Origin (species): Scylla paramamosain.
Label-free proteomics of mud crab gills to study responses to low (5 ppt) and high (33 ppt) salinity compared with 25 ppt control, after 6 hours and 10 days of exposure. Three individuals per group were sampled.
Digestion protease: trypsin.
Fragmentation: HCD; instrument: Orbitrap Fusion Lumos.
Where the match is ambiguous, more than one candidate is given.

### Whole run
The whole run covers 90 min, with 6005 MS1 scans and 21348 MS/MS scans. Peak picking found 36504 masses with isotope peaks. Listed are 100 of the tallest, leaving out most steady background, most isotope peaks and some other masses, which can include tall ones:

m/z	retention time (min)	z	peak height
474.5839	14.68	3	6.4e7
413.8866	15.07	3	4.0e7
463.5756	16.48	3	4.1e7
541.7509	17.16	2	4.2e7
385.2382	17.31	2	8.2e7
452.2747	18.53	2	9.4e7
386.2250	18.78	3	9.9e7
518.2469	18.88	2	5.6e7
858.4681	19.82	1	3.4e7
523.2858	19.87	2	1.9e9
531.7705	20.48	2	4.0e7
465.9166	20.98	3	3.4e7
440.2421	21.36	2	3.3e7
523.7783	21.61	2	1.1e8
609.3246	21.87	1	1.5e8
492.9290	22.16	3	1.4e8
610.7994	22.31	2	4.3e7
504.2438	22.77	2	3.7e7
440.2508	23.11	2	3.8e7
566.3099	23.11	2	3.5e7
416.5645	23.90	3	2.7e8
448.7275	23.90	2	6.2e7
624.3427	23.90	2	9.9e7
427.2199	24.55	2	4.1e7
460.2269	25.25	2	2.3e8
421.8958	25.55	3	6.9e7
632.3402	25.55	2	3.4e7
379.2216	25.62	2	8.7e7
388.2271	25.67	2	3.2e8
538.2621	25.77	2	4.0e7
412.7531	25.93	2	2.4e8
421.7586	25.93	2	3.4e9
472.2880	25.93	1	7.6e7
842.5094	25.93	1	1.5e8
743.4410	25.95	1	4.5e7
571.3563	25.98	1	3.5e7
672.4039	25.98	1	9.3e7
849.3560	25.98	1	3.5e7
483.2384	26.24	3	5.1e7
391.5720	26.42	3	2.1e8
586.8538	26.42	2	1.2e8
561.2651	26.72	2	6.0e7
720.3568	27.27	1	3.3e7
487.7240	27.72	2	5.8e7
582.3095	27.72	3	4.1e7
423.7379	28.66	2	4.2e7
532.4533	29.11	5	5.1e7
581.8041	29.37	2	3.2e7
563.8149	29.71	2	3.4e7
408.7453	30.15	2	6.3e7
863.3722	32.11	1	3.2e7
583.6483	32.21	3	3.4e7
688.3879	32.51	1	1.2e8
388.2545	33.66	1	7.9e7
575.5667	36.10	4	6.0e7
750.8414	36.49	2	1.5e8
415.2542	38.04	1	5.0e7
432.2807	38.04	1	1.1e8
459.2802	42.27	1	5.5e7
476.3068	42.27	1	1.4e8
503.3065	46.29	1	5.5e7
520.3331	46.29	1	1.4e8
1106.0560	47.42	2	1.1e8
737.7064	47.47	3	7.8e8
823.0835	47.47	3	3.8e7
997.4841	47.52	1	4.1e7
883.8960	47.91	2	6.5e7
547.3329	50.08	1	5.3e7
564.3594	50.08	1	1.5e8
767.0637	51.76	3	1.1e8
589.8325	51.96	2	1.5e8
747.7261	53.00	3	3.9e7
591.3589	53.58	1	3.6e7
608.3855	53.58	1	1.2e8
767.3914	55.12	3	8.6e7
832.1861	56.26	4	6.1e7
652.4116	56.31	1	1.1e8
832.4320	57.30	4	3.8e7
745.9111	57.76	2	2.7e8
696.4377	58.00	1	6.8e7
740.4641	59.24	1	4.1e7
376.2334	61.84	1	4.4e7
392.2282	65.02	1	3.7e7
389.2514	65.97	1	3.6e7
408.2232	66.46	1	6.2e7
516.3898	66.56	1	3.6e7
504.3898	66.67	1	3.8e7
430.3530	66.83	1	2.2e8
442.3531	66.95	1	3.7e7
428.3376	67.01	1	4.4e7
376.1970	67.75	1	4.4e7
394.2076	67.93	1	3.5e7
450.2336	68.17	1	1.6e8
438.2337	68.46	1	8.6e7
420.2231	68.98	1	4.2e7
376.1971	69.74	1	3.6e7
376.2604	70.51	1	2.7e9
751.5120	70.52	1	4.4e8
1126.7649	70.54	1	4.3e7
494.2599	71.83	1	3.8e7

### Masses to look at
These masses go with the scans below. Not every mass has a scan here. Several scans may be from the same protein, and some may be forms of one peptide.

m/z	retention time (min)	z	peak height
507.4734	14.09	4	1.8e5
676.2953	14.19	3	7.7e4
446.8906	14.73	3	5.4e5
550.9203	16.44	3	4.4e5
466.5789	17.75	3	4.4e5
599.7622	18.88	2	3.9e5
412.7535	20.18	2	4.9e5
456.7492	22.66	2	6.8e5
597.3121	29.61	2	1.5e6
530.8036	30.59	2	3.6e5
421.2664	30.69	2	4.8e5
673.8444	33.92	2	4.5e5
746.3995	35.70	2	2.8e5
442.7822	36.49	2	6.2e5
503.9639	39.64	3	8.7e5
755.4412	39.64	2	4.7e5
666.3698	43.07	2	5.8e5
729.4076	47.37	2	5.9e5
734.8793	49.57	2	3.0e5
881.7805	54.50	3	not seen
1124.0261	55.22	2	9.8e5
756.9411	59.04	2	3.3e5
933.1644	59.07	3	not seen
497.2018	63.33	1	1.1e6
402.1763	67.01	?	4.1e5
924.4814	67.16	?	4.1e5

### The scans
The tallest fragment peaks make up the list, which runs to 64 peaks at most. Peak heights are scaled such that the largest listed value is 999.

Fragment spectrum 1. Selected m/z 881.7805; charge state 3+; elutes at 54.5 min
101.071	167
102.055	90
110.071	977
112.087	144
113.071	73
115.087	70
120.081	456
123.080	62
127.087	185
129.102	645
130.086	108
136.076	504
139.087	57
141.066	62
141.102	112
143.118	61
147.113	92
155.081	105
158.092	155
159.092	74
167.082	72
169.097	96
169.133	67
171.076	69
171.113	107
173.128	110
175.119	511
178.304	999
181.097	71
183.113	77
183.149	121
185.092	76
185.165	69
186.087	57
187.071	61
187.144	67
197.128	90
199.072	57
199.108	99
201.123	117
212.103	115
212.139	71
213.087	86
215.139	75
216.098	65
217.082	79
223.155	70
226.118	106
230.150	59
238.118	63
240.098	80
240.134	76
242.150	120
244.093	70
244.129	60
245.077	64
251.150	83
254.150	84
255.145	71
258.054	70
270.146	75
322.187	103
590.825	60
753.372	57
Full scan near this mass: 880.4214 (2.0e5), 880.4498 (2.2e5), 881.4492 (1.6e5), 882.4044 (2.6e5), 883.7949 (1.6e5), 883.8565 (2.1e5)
Putative peptide: unknown

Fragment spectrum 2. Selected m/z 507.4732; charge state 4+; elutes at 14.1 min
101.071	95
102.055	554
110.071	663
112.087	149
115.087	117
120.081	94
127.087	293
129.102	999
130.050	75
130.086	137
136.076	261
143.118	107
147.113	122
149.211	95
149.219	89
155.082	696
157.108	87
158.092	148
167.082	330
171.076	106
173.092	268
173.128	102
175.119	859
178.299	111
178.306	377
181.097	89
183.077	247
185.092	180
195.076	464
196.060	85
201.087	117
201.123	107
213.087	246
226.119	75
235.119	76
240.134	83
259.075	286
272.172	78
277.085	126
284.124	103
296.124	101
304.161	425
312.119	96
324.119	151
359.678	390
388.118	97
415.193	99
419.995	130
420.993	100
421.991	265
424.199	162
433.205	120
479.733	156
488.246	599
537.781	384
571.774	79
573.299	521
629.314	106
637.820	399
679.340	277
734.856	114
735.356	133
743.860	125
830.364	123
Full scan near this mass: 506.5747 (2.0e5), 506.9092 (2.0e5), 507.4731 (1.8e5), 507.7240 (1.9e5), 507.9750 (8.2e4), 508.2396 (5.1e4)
Putative peptide: EAEM[+15.9949]EM[+15.9949]EAVKEEREER
Estimated confidence: 0.99
Lower-ranked matches: none
Fragment assignments: y1+ +R at 175.119 | y2+ +E at 304.161 | y3+ +E at 433.205 | y5++ +ER at 359.678 | y6++ +E at 424.199 | y7++ +K at 488.246 | y8++ +V at 537.781 | y9++ +A at 573.299 | y10++ +E at 637.820 | b2+ +EA at 201.087 | y1-H2O+ at 157.108 | y1-NH3+ at 158.092 | y3-H2O+ at 415.193 | y6-NH3+ at 830.364 | y7-NH3++ at 479.733 | b2-H2O+ at 183.077 | b3-H2O+ at 312.119 | a1+ at 102.055 | a2+ at 173.092 | immonium R-NH3 at 112.087

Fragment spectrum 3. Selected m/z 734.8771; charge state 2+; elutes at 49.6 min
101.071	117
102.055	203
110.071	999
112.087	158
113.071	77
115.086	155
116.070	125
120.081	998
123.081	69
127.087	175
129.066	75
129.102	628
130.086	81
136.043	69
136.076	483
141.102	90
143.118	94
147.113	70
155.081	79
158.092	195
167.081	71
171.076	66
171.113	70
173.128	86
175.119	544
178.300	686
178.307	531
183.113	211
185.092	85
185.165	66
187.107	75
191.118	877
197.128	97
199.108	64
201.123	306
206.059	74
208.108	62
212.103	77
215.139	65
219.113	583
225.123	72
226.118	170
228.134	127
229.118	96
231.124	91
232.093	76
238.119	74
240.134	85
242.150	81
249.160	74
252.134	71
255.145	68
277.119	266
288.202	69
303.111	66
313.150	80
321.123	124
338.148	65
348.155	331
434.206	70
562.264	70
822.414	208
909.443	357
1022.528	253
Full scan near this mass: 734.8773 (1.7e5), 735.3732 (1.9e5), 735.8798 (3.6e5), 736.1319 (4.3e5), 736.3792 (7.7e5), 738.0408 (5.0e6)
Putative peptide: AFEVLSGSVQLM[+31.9898]R
Estimated confidence: 0.90
Lower-ranked matches: none
Fragment assignments: y1+ +R at 175.119 | y2+ +M[+31.9898] at 338.148 | y7+ at 822.414 | y8+ +S at 909.443 | y9+ +L at 1022.528 | b2+ +AF at 219.113 | b3+ +E at 348.155 | y1-NH3+ at 158.092 | y2-NH3+ at 321.123 | y3-NH3+ at 434.206 | y4-NH3+ at 562.264 | a2+ at 191.118 | internal-SGS at 232.093 | immonium Q at 101.071 | immonium E at 102.055 | immonium R-NH3 at 112.087 | immonium F at 120.081

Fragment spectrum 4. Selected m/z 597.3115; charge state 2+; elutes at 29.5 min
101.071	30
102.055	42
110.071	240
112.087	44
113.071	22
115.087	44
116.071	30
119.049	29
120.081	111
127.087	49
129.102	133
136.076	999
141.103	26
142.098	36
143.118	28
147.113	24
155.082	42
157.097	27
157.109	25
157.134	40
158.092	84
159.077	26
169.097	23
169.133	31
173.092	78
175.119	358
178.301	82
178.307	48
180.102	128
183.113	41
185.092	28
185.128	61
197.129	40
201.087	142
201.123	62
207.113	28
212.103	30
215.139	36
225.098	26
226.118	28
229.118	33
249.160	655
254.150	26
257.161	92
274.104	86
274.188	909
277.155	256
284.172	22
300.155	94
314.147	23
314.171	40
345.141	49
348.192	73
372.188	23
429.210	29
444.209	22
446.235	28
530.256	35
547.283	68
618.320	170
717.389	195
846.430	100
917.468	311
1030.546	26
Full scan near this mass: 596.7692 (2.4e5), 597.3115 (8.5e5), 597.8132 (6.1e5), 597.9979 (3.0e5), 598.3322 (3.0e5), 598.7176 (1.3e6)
Putative peptide: YLAEVATGDVR
Estimated confidence: 0.99
Lower-ranked matches: none
Fragment assignments: y1+ +R at 175.119 | y2+ +V at 274.188 | y4+ +GD at 446.235 | y5+ +T at 547.283 | y6+ +A at 618.320 | y7+ +V at 717.389 | y8+ +E at 846.430 | y9+ +A at 917.468 | y10+ +L at 1030.546 | b2+ +YL at 277.155 | b3+ +A at 348.192 | y1-H2O+ at 157.109 | y1-NH3+ at 158.092 | y2-NH3+ at 257.161 | y3-NH3+ at 372.188 | y4-NH3+ at 429.210 | y5-NH3+ at 530.256 | a2+ at 249.160 | internal-AT-H2O at 155.082 | internal-LA-CO at 157.134 | internal-TG at 159.077 | internal-AT at 173.092 | internal-LA at 185.128 | internal-AE at 201.087 | internal-EV-CO at 201.123 | internal-EV at 229.118 | internal-TGD at 274.104 | internal-AEV at 300.155 | internal-LAE at 314.171 | internal-ATGD at 345.141 | immonium E at 102.055 | immonium R-NH3 at 112.087 | immonium Y at 136.076

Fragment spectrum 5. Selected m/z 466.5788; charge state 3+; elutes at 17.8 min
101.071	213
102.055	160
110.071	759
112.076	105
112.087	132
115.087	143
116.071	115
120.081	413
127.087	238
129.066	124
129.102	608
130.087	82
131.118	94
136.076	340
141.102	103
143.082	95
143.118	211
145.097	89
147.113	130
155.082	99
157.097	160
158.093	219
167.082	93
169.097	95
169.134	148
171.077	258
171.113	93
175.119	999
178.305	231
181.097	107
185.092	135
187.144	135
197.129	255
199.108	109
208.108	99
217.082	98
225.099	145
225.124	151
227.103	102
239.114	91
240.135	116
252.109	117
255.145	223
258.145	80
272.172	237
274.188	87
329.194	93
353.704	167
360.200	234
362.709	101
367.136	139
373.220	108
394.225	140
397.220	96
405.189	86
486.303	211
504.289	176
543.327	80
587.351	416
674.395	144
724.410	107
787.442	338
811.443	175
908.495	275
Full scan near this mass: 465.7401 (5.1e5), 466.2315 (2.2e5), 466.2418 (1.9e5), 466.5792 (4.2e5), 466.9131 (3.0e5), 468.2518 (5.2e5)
Putative peptide: M[+15.9949]TLQPSHTITPR
Estimated confidence: 0.99
Lower-ranked matches: none
Fragment assignments: y1+ +R at 175.119 | y2+ +P at 272.172 | y3+ +T at 373.220 | y4+ +I at 486.303 | y5+ +T at 587.351 | y6+ +H at 724.410 | y6++ at 362.709 | y7+ +S at 811.443 | y8+ +P at 908.495 | y1-NH3+ at 158.093 | y2-NH3+ at 255.145 | y6-H2O++ at 353.704 | y7-H2O++ at 397.220 | b2-CH4SO+ at 185.092 | immonium Q at 101.071 | immonium H at 110.071 | immonium R-NH3 at 112.087

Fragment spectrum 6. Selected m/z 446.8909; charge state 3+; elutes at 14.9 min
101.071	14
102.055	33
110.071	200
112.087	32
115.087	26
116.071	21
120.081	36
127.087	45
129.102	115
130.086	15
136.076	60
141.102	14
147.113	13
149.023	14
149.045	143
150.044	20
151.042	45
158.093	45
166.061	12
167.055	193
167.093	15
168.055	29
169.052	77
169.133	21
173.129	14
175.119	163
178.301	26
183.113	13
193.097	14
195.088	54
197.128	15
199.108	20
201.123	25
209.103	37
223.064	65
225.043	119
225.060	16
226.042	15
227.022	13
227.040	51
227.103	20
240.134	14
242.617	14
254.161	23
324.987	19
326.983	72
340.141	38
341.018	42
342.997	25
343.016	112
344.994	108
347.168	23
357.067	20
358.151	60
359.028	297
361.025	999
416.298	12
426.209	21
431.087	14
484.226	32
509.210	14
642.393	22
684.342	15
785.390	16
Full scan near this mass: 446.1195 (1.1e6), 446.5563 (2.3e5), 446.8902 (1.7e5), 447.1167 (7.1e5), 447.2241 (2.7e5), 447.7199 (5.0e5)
Putative peptide: HGYPVTSIHGDR
Estimated confidence: 0.99
Lower-ranked matches: none
Fragment assignments: y1+ +R at 175.119 | y3+ +GD at 347.168 | y4+ +H at 484.226 | y4++ at 242.617 | y6+ +SI at 684.342 | y7+ +T at 785.390 | b2+ +HG at 195.088 | b3+ +Y at 358.151 | y1-NH3+ at 158.093 | b3-H2O+ at 340.141 | a2+ at 167.093 | immonium H at 110.071 | immonium R-NH3 at 112.087 | immonium Y at 136.076

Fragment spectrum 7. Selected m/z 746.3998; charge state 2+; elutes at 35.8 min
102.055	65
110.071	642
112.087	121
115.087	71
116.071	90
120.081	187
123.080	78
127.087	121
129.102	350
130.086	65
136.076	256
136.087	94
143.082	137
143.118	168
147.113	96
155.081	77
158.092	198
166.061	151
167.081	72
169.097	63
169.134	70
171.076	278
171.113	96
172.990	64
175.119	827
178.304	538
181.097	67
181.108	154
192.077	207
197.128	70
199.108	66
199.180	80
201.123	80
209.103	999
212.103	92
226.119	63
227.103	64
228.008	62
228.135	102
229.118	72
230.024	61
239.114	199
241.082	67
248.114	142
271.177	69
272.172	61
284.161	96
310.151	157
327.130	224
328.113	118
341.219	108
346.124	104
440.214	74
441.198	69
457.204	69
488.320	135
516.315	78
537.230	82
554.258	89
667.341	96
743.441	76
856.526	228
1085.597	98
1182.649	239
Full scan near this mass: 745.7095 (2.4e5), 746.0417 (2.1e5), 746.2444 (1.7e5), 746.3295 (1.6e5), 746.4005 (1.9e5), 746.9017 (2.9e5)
Putative peptide: AHTPNDLNILVER
Estimated confidence: 0.99
Lower-ranked matches: none
Fragment assignments: y1+ +R at 175.119 | y4+ +LVE at 516.315 | y6+ +NI at 743.441 | y7+ +L at 856.526 | y9+ +ND at 1085.597 | y10+ +P at 1182.649 | b2+ +AH at 209.103 | b3+ +T at 310.151 | y1-NH3+ at 158.092 | a2+ at 181.108 | internal-PND at 327.130 | internal-LNI at 341.219 | internal-PNDL at 440.214 | internal-NDLN at 457.204 | internal-PNDLN at 554.258 | internal-PNDLNI at 667.341 | immonium E at 102.055 | immonium H at 110.071 | immonium R-NH3 at 112.087

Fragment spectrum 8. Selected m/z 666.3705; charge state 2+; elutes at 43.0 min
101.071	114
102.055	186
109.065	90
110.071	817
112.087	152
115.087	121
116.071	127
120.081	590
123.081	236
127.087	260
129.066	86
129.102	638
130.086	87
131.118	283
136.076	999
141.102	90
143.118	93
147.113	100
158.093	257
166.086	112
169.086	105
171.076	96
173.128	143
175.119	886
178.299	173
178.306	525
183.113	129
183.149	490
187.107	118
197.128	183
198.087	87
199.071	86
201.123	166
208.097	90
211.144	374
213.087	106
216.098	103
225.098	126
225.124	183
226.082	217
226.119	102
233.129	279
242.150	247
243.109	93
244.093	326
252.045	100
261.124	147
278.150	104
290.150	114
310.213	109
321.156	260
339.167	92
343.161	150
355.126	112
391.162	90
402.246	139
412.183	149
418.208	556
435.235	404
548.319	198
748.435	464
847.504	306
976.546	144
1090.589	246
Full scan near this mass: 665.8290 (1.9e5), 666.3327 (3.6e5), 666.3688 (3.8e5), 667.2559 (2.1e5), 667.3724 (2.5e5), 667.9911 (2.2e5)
Putative peptide: IQNEVSILPYR
Estimated confidence: 0.99
Lower-ranked matches: none
Fragment assignments: y1+ +R at 175.119 | y3+ +PY at 435.235 | y4+ +L at 548.319 | y6+ +SI at 748.435 | y7+ +V at 847.504 | y8+ +E at 976.546 | y9+ +N at 1090.589 | b2+ +IQ at 242.150 | y1-NH3+ at 158.093 | y2-NH3+ at 321.156 | y3-NH3+ at 418.208 | b2-NH3+ at 225.124 | b3-NH3+ at 339.167 | internal-NEV at 343.161 | immonium Q at 101.071 | immonium E at 102.055 | immonium R-NH3 at 112.087 | immonium Y at 136.076

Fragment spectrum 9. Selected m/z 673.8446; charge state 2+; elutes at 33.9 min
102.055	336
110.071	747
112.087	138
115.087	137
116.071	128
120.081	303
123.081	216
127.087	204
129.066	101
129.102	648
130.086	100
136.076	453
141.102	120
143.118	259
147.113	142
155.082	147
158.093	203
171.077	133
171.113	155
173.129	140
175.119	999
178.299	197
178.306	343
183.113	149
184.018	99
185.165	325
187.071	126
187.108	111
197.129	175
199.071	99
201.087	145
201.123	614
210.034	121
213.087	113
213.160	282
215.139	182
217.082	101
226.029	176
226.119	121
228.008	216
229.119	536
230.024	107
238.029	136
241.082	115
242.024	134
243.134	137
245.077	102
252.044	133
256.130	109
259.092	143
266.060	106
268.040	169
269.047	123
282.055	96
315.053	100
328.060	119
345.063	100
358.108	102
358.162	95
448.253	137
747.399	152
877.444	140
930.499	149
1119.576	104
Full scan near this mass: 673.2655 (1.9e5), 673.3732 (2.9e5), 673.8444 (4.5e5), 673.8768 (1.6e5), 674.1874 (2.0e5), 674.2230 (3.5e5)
Putative peptide: VEELEAEVSSVR
Estimated confidence: 0.90
Lower-ranked matches: none
Fragment assignments: y1+ +R at 175.119 | y4+ +SSV at 448.253 | y7+ +AEV at 747.399 | b2+ +VE at 229.119 | b3+ +E at 358.162 | y1-NH3+ at 158.093 | a2+ at 201.123 | immonium E at 102.055 | immonium R-NH3 at 112.087

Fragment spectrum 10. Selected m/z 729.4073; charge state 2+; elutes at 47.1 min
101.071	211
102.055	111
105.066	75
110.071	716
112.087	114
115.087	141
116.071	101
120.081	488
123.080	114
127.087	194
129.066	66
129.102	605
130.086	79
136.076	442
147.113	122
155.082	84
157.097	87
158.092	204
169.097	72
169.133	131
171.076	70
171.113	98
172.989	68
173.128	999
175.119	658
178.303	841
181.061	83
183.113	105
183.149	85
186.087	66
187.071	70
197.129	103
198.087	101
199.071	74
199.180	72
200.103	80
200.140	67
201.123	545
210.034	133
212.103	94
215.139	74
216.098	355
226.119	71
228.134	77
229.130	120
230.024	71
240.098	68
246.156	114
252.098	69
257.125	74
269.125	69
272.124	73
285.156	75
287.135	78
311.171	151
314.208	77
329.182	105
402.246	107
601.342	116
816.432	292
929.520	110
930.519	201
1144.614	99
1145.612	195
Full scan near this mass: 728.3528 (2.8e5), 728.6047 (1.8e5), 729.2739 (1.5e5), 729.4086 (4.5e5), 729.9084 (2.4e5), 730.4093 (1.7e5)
Putative peptide: SLLSQLSQAQGVAR
Estimated confidence: 0.99
Lower-ranked matches: none
Fragment assignments: y1+ +R at 175.119 | y2+ +A at 246.156 | y4+ +GV at 402.246 | y6+ +AQ at 601.342 | y8+ +SQ at 816.432 | y9+ +L at 929.520 | y11+ +SQ at 1144.614 | b2+ +SL at 201.123 | b3+ +L at 314.208 | y1-NH3+ at 158.092 | y2-NH3+ at 229.130 | b2-H2O+ at 183.113 | a2+ at 173.128 | internal-GVA at 228.134 | internal-AQG at 257.125 | internal-SQA-H2O at 269.125 | internal-QGV at 285.156 | internal-SQA at 287.135 | internal-LSQ-H2O at 311.171 | internal-LSQ at 329.182 | immonium Q at 101.071 | immonium R-NH3 at 112.087

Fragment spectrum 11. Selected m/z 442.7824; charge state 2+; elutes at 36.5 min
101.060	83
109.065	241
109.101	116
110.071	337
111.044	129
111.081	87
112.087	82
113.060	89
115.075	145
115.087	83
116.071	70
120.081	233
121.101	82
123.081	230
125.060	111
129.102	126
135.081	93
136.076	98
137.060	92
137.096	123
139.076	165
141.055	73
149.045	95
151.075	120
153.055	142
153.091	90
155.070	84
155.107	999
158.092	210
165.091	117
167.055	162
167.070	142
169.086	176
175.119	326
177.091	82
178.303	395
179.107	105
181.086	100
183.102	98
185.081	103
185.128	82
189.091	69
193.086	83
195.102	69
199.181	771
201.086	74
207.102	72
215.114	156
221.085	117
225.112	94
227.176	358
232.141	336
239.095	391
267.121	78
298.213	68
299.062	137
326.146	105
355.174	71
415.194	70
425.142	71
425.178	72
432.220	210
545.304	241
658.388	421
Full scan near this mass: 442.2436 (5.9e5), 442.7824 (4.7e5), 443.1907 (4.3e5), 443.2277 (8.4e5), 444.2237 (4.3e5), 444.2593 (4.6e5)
Putative peptide: IILLAEGR
Estimated confidence: 0.95
Lower-ranked matches: none
Fragment assignments: y1+ +R at 175.119 | y2+ +G at 232.141 | y4+ +AE at 432.220 | y5+ +L at 545.304 | y6+ +L at 658.388 | b2+ +II at 227.176 | y1-NH3+ at 158.092 | y2-NH3+ at 215.114 | y4-NH3+ at 415.194 | a2+ at 199.181 | internal-LLA at 298.213 | immonium R-NH3 at 112.087

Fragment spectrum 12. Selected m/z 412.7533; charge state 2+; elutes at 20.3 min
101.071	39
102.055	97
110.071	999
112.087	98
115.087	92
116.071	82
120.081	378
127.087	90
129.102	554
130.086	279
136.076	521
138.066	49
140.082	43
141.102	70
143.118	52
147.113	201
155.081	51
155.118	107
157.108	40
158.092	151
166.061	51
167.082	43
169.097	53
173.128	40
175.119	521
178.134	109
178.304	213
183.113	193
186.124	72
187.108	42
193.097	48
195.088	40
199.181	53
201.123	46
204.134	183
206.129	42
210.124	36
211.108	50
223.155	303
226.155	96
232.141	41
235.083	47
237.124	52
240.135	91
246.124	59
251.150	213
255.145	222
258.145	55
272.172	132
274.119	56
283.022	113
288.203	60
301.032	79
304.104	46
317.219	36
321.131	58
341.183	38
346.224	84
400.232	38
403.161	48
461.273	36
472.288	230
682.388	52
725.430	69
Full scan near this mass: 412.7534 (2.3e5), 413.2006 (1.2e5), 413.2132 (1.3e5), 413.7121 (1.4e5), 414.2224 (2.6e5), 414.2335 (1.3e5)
Putative peptide: HLLSGLGK
Estimated confidence: 0.99
Lower-ranked matches: none
Fragment assignments: y1+ +K at 147.113 | y2+ +G at 204.134 | y3+ +L at 317.219 | y5+ +SG at 461.273 | b2+ +HL at 251.150 | y1-H2O+ at 129.102 | y1-NH3+ at 130.086 | y2-H2O+ at 186.124 | y2-NH3+ at 187.108 | b3-H2O+ at 346.224 | a2+ at 223.155 | internal-LSG-H2O at 240.135 | internal-LSG at 258.145 | immonium H at 110.071

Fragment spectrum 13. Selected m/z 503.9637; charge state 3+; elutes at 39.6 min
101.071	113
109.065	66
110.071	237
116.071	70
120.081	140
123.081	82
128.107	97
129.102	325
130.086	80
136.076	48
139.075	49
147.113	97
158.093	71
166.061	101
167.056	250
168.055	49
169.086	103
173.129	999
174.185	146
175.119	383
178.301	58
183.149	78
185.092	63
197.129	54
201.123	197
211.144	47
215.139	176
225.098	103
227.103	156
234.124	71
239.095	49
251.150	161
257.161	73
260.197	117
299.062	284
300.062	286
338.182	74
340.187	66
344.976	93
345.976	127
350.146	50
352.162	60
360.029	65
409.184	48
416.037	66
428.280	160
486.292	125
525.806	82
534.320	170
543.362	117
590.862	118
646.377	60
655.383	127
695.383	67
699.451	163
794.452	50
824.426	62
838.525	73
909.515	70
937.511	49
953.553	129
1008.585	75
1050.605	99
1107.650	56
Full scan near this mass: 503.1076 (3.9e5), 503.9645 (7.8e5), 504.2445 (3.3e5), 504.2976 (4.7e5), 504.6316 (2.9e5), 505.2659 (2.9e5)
Putative peptide: TVELPDRGVGIVVR
Estimated confidence: 0.99
Lower-ranked matches: none
Fragment assignments: y1+ +R at 175.119 | y5+ at 543.362 | y7+ +GV at 699.451 | y8++ +R at 428.280 | y10++ +PD at 534.320 | y11++ +L at 590.862 | y12++ +E at 655.383 | b2+ +TV at 201.123 | y1-NH3+ at 158.093 | y2-NH3+ at 257.161 | y8-NH3+ at 838.525 | y9-NH3+ at 953.553 | y10-NH3+ at 1050.605 | y10-NH3++ at 525.806 | y12-H2O++ at 646.377 | a2+ at 173.129 | internal-ELP at 340.187

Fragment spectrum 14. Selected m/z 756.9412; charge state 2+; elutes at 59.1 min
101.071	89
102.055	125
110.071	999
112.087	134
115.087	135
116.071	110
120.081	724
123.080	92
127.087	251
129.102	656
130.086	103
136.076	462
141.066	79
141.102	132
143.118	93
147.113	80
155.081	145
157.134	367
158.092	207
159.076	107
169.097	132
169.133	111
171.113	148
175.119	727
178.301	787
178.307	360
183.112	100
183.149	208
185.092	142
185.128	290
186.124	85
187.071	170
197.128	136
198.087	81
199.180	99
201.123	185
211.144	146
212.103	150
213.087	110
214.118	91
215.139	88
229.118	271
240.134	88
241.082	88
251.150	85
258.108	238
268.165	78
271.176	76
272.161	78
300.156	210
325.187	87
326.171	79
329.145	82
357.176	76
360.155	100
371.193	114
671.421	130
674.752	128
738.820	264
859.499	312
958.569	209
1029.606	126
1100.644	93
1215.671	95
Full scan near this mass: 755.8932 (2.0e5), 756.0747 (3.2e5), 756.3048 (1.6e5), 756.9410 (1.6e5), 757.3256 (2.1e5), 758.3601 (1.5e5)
Putative peptide: ALLDAAVTSGLNVLR
Estimated confidence: 0.99
Lower-ranked matches: none
Fragment assignments: y1+ +R at 175.119 | y6+ at 671.421 | y8+ +TS at 859.499 | y9+ +V at 958.569 | y10+ +A at 1029.606 | y11+ +A at 1100.644 | y12+ +D at 1215.671 | b2+ +AL at 185.128 | y1-NH3+ at 158.092 | y2-NH3+ at 271.176 | a2+ at 157.134 | internal-DAA at 258.108 | internal-AVT at 272.161 | internal-LDA at 300.156 | internal-DAAV at 357.176 | internal-LDAA at 371.193 | immonium R-NH3 at 112.087

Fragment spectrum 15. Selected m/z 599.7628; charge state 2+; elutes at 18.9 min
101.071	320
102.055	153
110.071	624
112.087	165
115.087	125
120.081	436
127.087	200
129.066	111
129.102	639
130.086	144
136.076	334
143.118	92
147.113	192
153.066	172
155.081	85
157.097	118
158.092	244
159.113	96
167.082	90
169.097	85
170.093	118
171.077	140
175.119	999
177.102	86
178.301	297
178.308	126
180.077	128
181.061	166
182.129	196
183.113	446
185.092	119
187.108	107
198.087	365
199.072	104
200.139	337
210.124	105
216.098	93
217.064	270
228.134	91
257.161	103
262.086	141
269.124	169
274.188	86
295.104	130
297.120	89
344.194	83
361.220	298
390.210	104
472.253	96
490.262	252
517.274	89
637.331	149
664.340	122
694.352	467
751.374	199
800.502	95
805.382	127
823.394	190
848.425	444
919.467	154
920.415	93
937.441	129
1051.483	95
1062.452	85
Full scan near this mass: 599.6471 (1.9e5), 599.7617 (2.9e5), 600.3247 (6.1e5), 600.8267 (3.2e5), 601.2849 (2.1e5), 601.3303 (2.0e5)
Putative peptide: M[+15.9949]NNEGFESVR
Estimated confidence: 0.99
Lower-ranked matches: none
Fragment assignments: y1+ +R at 175.119 | y2+ +V at 274.188 | y3+ +S at 361.220 | y4+ +E at 490.262 | y5+ +F at 637.331 | y6+ +G at 694.352 | y7+ +E at 823.394 | y8+ +N at 937.441 | y9+ +N at 1051.483 | b2+ +M[+15.9949]N at 262.086 | y1-NH3+ at 158.092 | y2-NH3+ at 257.161 | y3-NH3+ at 344.194 | y4-H2O+ at 472.253 | y7-H2O+ at 805.382 | y8-NH3+ at 920.415 | b2-CH4SO+ at 198.087 | immonium E at 102.055 | immonium R-NH3 at 112.087 | immonium F at 120.081

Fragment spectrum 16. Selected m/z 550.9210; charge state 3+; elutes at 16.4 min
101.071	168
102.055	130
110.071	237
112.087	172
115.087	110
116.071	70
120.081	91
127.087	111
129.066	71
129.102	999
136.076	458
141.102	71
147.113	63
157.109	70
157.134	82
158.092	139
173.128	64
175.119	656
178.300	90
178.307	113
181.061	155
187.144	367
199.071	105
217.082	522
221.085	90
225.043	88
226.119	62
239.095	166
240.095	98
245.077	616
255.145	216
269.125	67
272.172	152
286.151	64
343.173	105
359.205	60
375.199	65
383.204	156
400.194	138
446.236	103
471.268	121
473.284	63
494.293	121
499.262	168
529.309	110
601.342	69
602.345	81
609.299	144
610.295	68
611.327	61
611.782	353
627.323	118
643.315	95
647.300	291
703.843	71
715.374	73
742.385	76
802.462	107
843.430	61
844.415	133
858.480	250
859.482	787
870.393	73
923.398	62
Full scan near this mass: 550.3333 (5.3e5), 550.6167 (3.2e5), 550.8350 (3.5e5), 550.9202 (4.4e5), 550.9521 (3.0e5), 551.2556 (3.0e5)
Putative peptide: DELAGGGGGGDRYSSPR
Estimated confidence: 0.99
Lower-ranked matches: none
Fragment assignments: y1+ +R at 175.119 | y2+ +P at 272.172 | y3+ +S at 359.205 | y4+ +S at 446.236 | y5+ +Y at 609.299 | y6++ +R at 383.204 | y13++ at 611.782 | y14++ +A at 647.300 | y15++ +L at 703.843 | b2+ +DE at 245.077 | y1-H2O+ at 157.109 | y1-NH3+ at 158.092 | y2-NH3+ at 255.145 | a2+ at 217.082 | immonium E at 102.055 | immonium R-NH3 at 112.087 | immonium Y at 136.076
Likely interfering peptide: RADGVQYTVERAER, 3+, precursor 550.62. Ions: b3+ at 343.173 | y3+ at 375.199 | b4+ at 400.194 | b5+ at 499.262 | b6+ at 627.323

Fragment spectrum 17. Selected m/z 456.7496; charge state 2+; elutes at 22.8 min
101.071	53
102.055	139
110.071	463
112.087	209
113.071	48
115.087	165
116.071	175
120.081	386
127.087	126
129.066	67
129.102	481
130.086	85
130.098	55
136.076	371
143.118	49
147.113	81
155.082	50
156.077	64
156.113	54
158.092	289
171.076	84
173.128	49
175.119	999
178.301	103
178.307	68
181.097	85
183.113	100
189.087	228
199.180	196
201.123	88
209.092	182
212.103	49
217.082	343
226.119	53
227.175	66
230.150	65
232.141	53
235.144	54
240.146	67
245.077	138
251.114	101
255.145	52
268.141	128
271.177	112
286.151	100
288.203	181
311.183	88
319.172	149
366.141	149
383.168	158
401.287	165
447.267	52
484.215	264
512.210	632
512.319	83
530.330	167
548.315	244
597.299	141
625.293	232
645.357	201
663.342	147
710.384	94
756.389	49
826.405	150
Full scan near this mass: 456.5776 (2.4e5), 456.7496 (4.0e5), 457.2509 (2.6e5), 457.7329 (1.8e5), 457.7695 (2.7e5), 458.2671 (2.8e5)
Putative peptide: [-17.0265]-QRDELLR
Estimated confidence: 0.99
Lower-ranked matches: none
Fragment assignments: y1+ +R at 175.119 | y2+ +L at 288.203 | y3+ +L at 401.287 | y4+ +E at 530.330 | y5+ +D at 645.357 | b2+ +[-17.0265]-QR at 268.141 | b3+ +D at 383.168 | b4+ +E at 512.210 | b5+ +L at 625.293 | y1-NH3+ at 158.092 | y2-NH3+ at 271.177 | y4-H2O+ at 512.319 | b2-NH3+ at 251.114 | b3-NH3+ at 366.141 | a2+ at 240.146 | a4+ at 484.215 | a5+ at 597.299 | immonium Q at 101.071 | immonium E at 102.055 | immonium R-NH3 at 112.087
Likely interfering peptide: LLSEVYDTKSGR, 3+, precursor 456.58. Ions: b2+ at 227.175 | y2+ at 232.141 | y3+ at 319.172 | y4+ at 447.267 | y5+ at 548.315 | y6+ at 663.342 | y7+ at 826.405

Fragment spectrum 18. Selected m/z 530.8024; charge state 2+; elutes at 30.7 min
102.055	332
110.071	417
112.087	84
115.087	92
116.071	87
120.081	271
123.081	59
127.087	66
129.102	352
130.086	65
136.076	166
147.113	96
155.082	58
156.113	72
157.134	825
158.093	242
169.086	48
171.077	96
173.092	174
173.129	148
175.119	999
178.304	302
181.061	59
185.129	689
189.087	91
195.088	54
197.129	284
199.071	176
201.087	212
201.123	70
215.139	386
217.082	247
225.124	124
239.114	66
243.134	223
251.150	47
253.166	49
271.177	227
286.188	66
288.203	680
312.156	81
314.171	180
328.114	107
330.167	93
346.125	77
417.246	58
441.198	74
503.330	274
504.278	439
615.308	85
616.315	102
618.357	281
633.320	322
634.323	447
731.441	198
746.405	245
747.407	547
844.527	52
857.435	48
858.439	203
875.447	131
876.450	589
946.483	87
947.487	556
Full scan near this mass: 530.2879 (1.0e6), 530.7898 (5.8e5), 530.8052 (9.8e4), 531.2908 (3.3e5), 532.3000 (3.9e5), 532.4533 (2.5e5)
Putative peptide: ESIIDSLKR
Estimated confidence: 0.99
Lower-ranked matches: none
Fragment assignments: y1+ +R at 175.119 | y4+ +SLK at 503.330 | y5+ +D at 618.357 | y6+ +I at 731.441 | y7+ +I at 844.527 | b2+ +ES at 217.082 | b3+ +I at 330.167 | y1-NH3+ at 158.093 | y2-NH3+ at 286.188 | b2-H2O+ at 199.071 | b3-H2O+ at 312.156 | a1+ at 102.055 | a2+ at 189.087 | immonium R-NH3 at 112.087

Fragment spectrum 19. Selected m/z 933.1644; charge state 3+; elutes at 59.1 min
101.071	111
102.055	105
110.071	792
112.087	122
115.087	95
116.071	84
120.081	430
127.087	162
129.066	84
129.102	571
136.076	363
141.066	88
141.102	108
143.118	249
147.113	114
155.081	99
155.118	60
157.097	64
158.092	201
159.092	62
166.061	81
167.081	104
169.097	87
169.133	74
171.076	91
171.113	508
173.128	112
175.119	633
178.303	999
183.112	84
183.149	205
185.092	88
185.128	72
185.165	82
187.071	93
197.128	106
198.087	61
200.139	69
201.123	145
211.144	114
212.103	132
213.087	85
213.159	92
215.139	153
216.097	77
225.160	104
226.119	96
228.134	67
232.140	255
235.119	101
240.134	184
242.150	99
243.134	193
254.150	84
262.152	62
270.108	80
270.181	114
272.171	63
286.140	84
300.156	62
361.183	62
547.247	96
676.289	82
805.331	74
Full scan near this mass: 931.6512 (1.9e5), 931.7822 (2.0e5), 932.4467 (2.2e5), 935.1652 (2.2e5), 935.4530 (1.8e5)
Putative peptide: VAVLEGVVSRLEGALELQKEEGEEGR at M+1
Estimated confidence: 0.80
Lower-ranked matches: none
Fragment assignments: y1+ +R at 175.119 | y2+ +G at 232.140 | y3+ +E at 361.183 | y5+ +GE at 547.247 | y6+ +E at 676.289 | y7+ +E at 805.331 | b2+ +VA at 171.113 | b3+ +V at 270.181 | y1-NH3+ at 158.092 | a2+ at 143.118 | internal-GAL at 242.150 | internal-EGV at 286.140 | internal-LEG at 300.156 | immonium Q at 101.071 | immonium E at 102.055 | immonium R-NH3 at 112.087

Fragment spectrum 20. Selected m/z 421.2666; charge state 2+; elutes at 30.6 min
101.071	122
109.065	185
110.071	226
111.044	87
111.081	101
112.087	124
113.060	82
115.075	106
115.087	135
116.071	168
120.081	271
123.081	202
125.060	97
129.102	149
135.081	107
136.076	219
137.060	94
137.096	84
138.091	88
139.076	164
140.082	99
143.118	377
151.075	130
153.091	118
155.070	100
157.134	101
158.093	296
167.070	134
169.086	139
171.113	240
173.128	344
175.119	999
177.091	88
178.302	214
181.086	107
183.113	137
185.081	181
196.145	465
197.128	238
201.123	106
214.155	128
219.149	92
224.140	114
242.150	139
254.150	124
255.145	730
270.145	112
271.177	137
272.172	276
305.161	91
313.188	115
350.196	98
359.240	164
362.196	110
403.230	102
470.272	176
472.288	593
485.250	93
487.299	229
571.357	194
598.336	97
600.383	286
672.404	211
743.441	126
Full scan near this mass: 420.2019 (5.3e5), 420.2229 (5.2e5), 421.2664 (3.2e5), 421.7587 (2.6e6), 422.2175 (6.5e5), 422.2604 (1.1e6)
Putative peptide: QLLQALR
Estimated confidence: 0.95
Lower-ranked matches: none
Fragment assignments: y1+ +R at 175.119 | y3+ +AL at 359.240 | y4+ +Q at 487.299 | y5+ +L at 600.383 | b2+ +QL at 242.150 | y1-NH3+ at 158.093 | y2-NH3+ at 271.177 | y4-NH3+ at 470.272 | b2-H2O+ at 224.140 | a1+ at 101.071 | a2+ at 214.155 | internal-LQA at 313.188 | immonium R-NH3 at 112.087
Likely interfering peptide: VATVSLPR, 2+, precursor 421.76. Ions: b2+ at 171.113 | y2+ at 272.172 | y4+ at 472.288 | y5+ at 571.357 | y6+ at 672.404 | y7+ at 743.441

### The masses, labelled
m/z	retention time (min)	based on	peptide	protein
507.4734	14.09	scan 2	EAEM[+15.9949]EM[+15.9949]EAVKEEREER	Uncharacterized protein (A0AAW0SH12)
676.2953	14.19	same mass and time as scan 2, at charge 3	EAEM[+15.9949]EM[+15.9949]EAVKEEREER	Uncharacterized protein (A0AAW0SH12)
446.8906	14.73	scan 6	HGYPVTSIHGDR	RNA helicase (A0AAW0SWR5)
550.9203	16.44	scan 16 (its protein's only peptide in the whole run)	DELAGGGGGGDRYSSPR	RanBP2-type domain-containing protein (A0AAW0UFL2) (rests on one peptide)
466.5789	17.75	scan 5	M[+15.9949]TLQPSHTITPR	VWFD domain-containing protein (A0AAW0U7J7)
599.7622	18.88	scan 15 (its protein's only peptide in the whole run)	M[+15.9949]NNEGFESVR	Protein CDV3 homolog (A0AAW0UIJ3) (rests on one peptide)
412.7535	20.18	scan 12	HLLSGLGK	VWFD domain-containing protein (A0AAW0U7J7)
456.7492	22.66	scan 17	[-17.0265]-QRDELLR	Uncharacterized protein (A0AAW0SH12)
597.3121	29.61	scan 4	YLAEVATGDVR	14-3-3 protein zeta (H9C3G6)
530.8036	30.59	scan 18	ESIIDSLKR	Adenosylhomocysteinase (A0AAW0UKG0)
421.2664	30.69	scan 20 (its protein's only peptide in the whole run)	QLLQALR	PPAF-1 (rests on one peptide)
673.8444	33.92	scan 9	VEELEAEVSSVR	Uncharacterized protein (A0AAW0SH12)
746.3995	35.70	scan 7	AHTPNDLNILVER	Uncharacterized protein (A0AAW0US05)
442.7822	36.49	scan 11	IILLAEGR	Adenosylhomocysteinase (A0AAW0UKG0)
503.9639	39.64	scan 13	TVELPDRGVGIVVR	Uncharacterized protein (A0AAW0US05)
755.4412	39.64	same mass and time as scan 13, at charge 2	TVELPDRGVGIVVR	Uncharacterized protein (A0AAW0US05)
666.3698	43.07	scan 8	IQNEVSILPYR	Uncharacterized protein (A0AAW0US05)
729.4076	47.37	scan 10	SLLSQLSQAQGVAR	Uncharacterized protein (A0AAW0SH12)
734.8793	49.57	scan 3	AFEVLSGSVQLM[+31.9898]R	Uncharacterized protein (A0AAW0US05)
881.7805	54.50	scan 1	unlabelled	-
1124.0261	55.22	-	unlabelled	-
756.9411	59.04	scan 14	ALLDAAVTSGLNVLR	Uncharacterized protein (A0AAW0US05)
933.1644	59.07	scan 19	VAVLEGVVSRLEGALELQKEEGEEGR at M+1 (uncertain)	Uncharacterized protein (A0AAW0SH12), if the peptide is right
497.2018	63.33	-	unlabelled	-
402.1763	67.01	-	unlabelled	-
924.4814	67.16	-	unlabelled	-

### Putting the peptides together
- Scans 2, 9, 10 and 17: 4 peptides of Uncharacterized protein (O3P69_011839, A0AAW0SH12). These scans cover residues 94-105, 117-146 and 205-211 of its 356 residues. Scan 19 may belong here too.
- Scans 3, 7, 8, 13 and 14: 5 peptides of Uncharacterized protein (O3P69_001230, A0AAW0US05). These scans cover residues 80-104, 155-169, 584-596 and 694-706 of its 836 residues.
- Scans 5 and 12: 2 peptides of VWFD domain-containing protein (O3P69_005901, A0AAW0U7J7). These scans cover residues 1320-1327 and 1873-1884 of its 5729 residues.
- Scans 11 and 18: 2 peptides of Adenosylhomocysteinase (O3P69_002437, A0AAW0UKG0). These scans cover residues 427-435 and 566-573 of its 662 residues.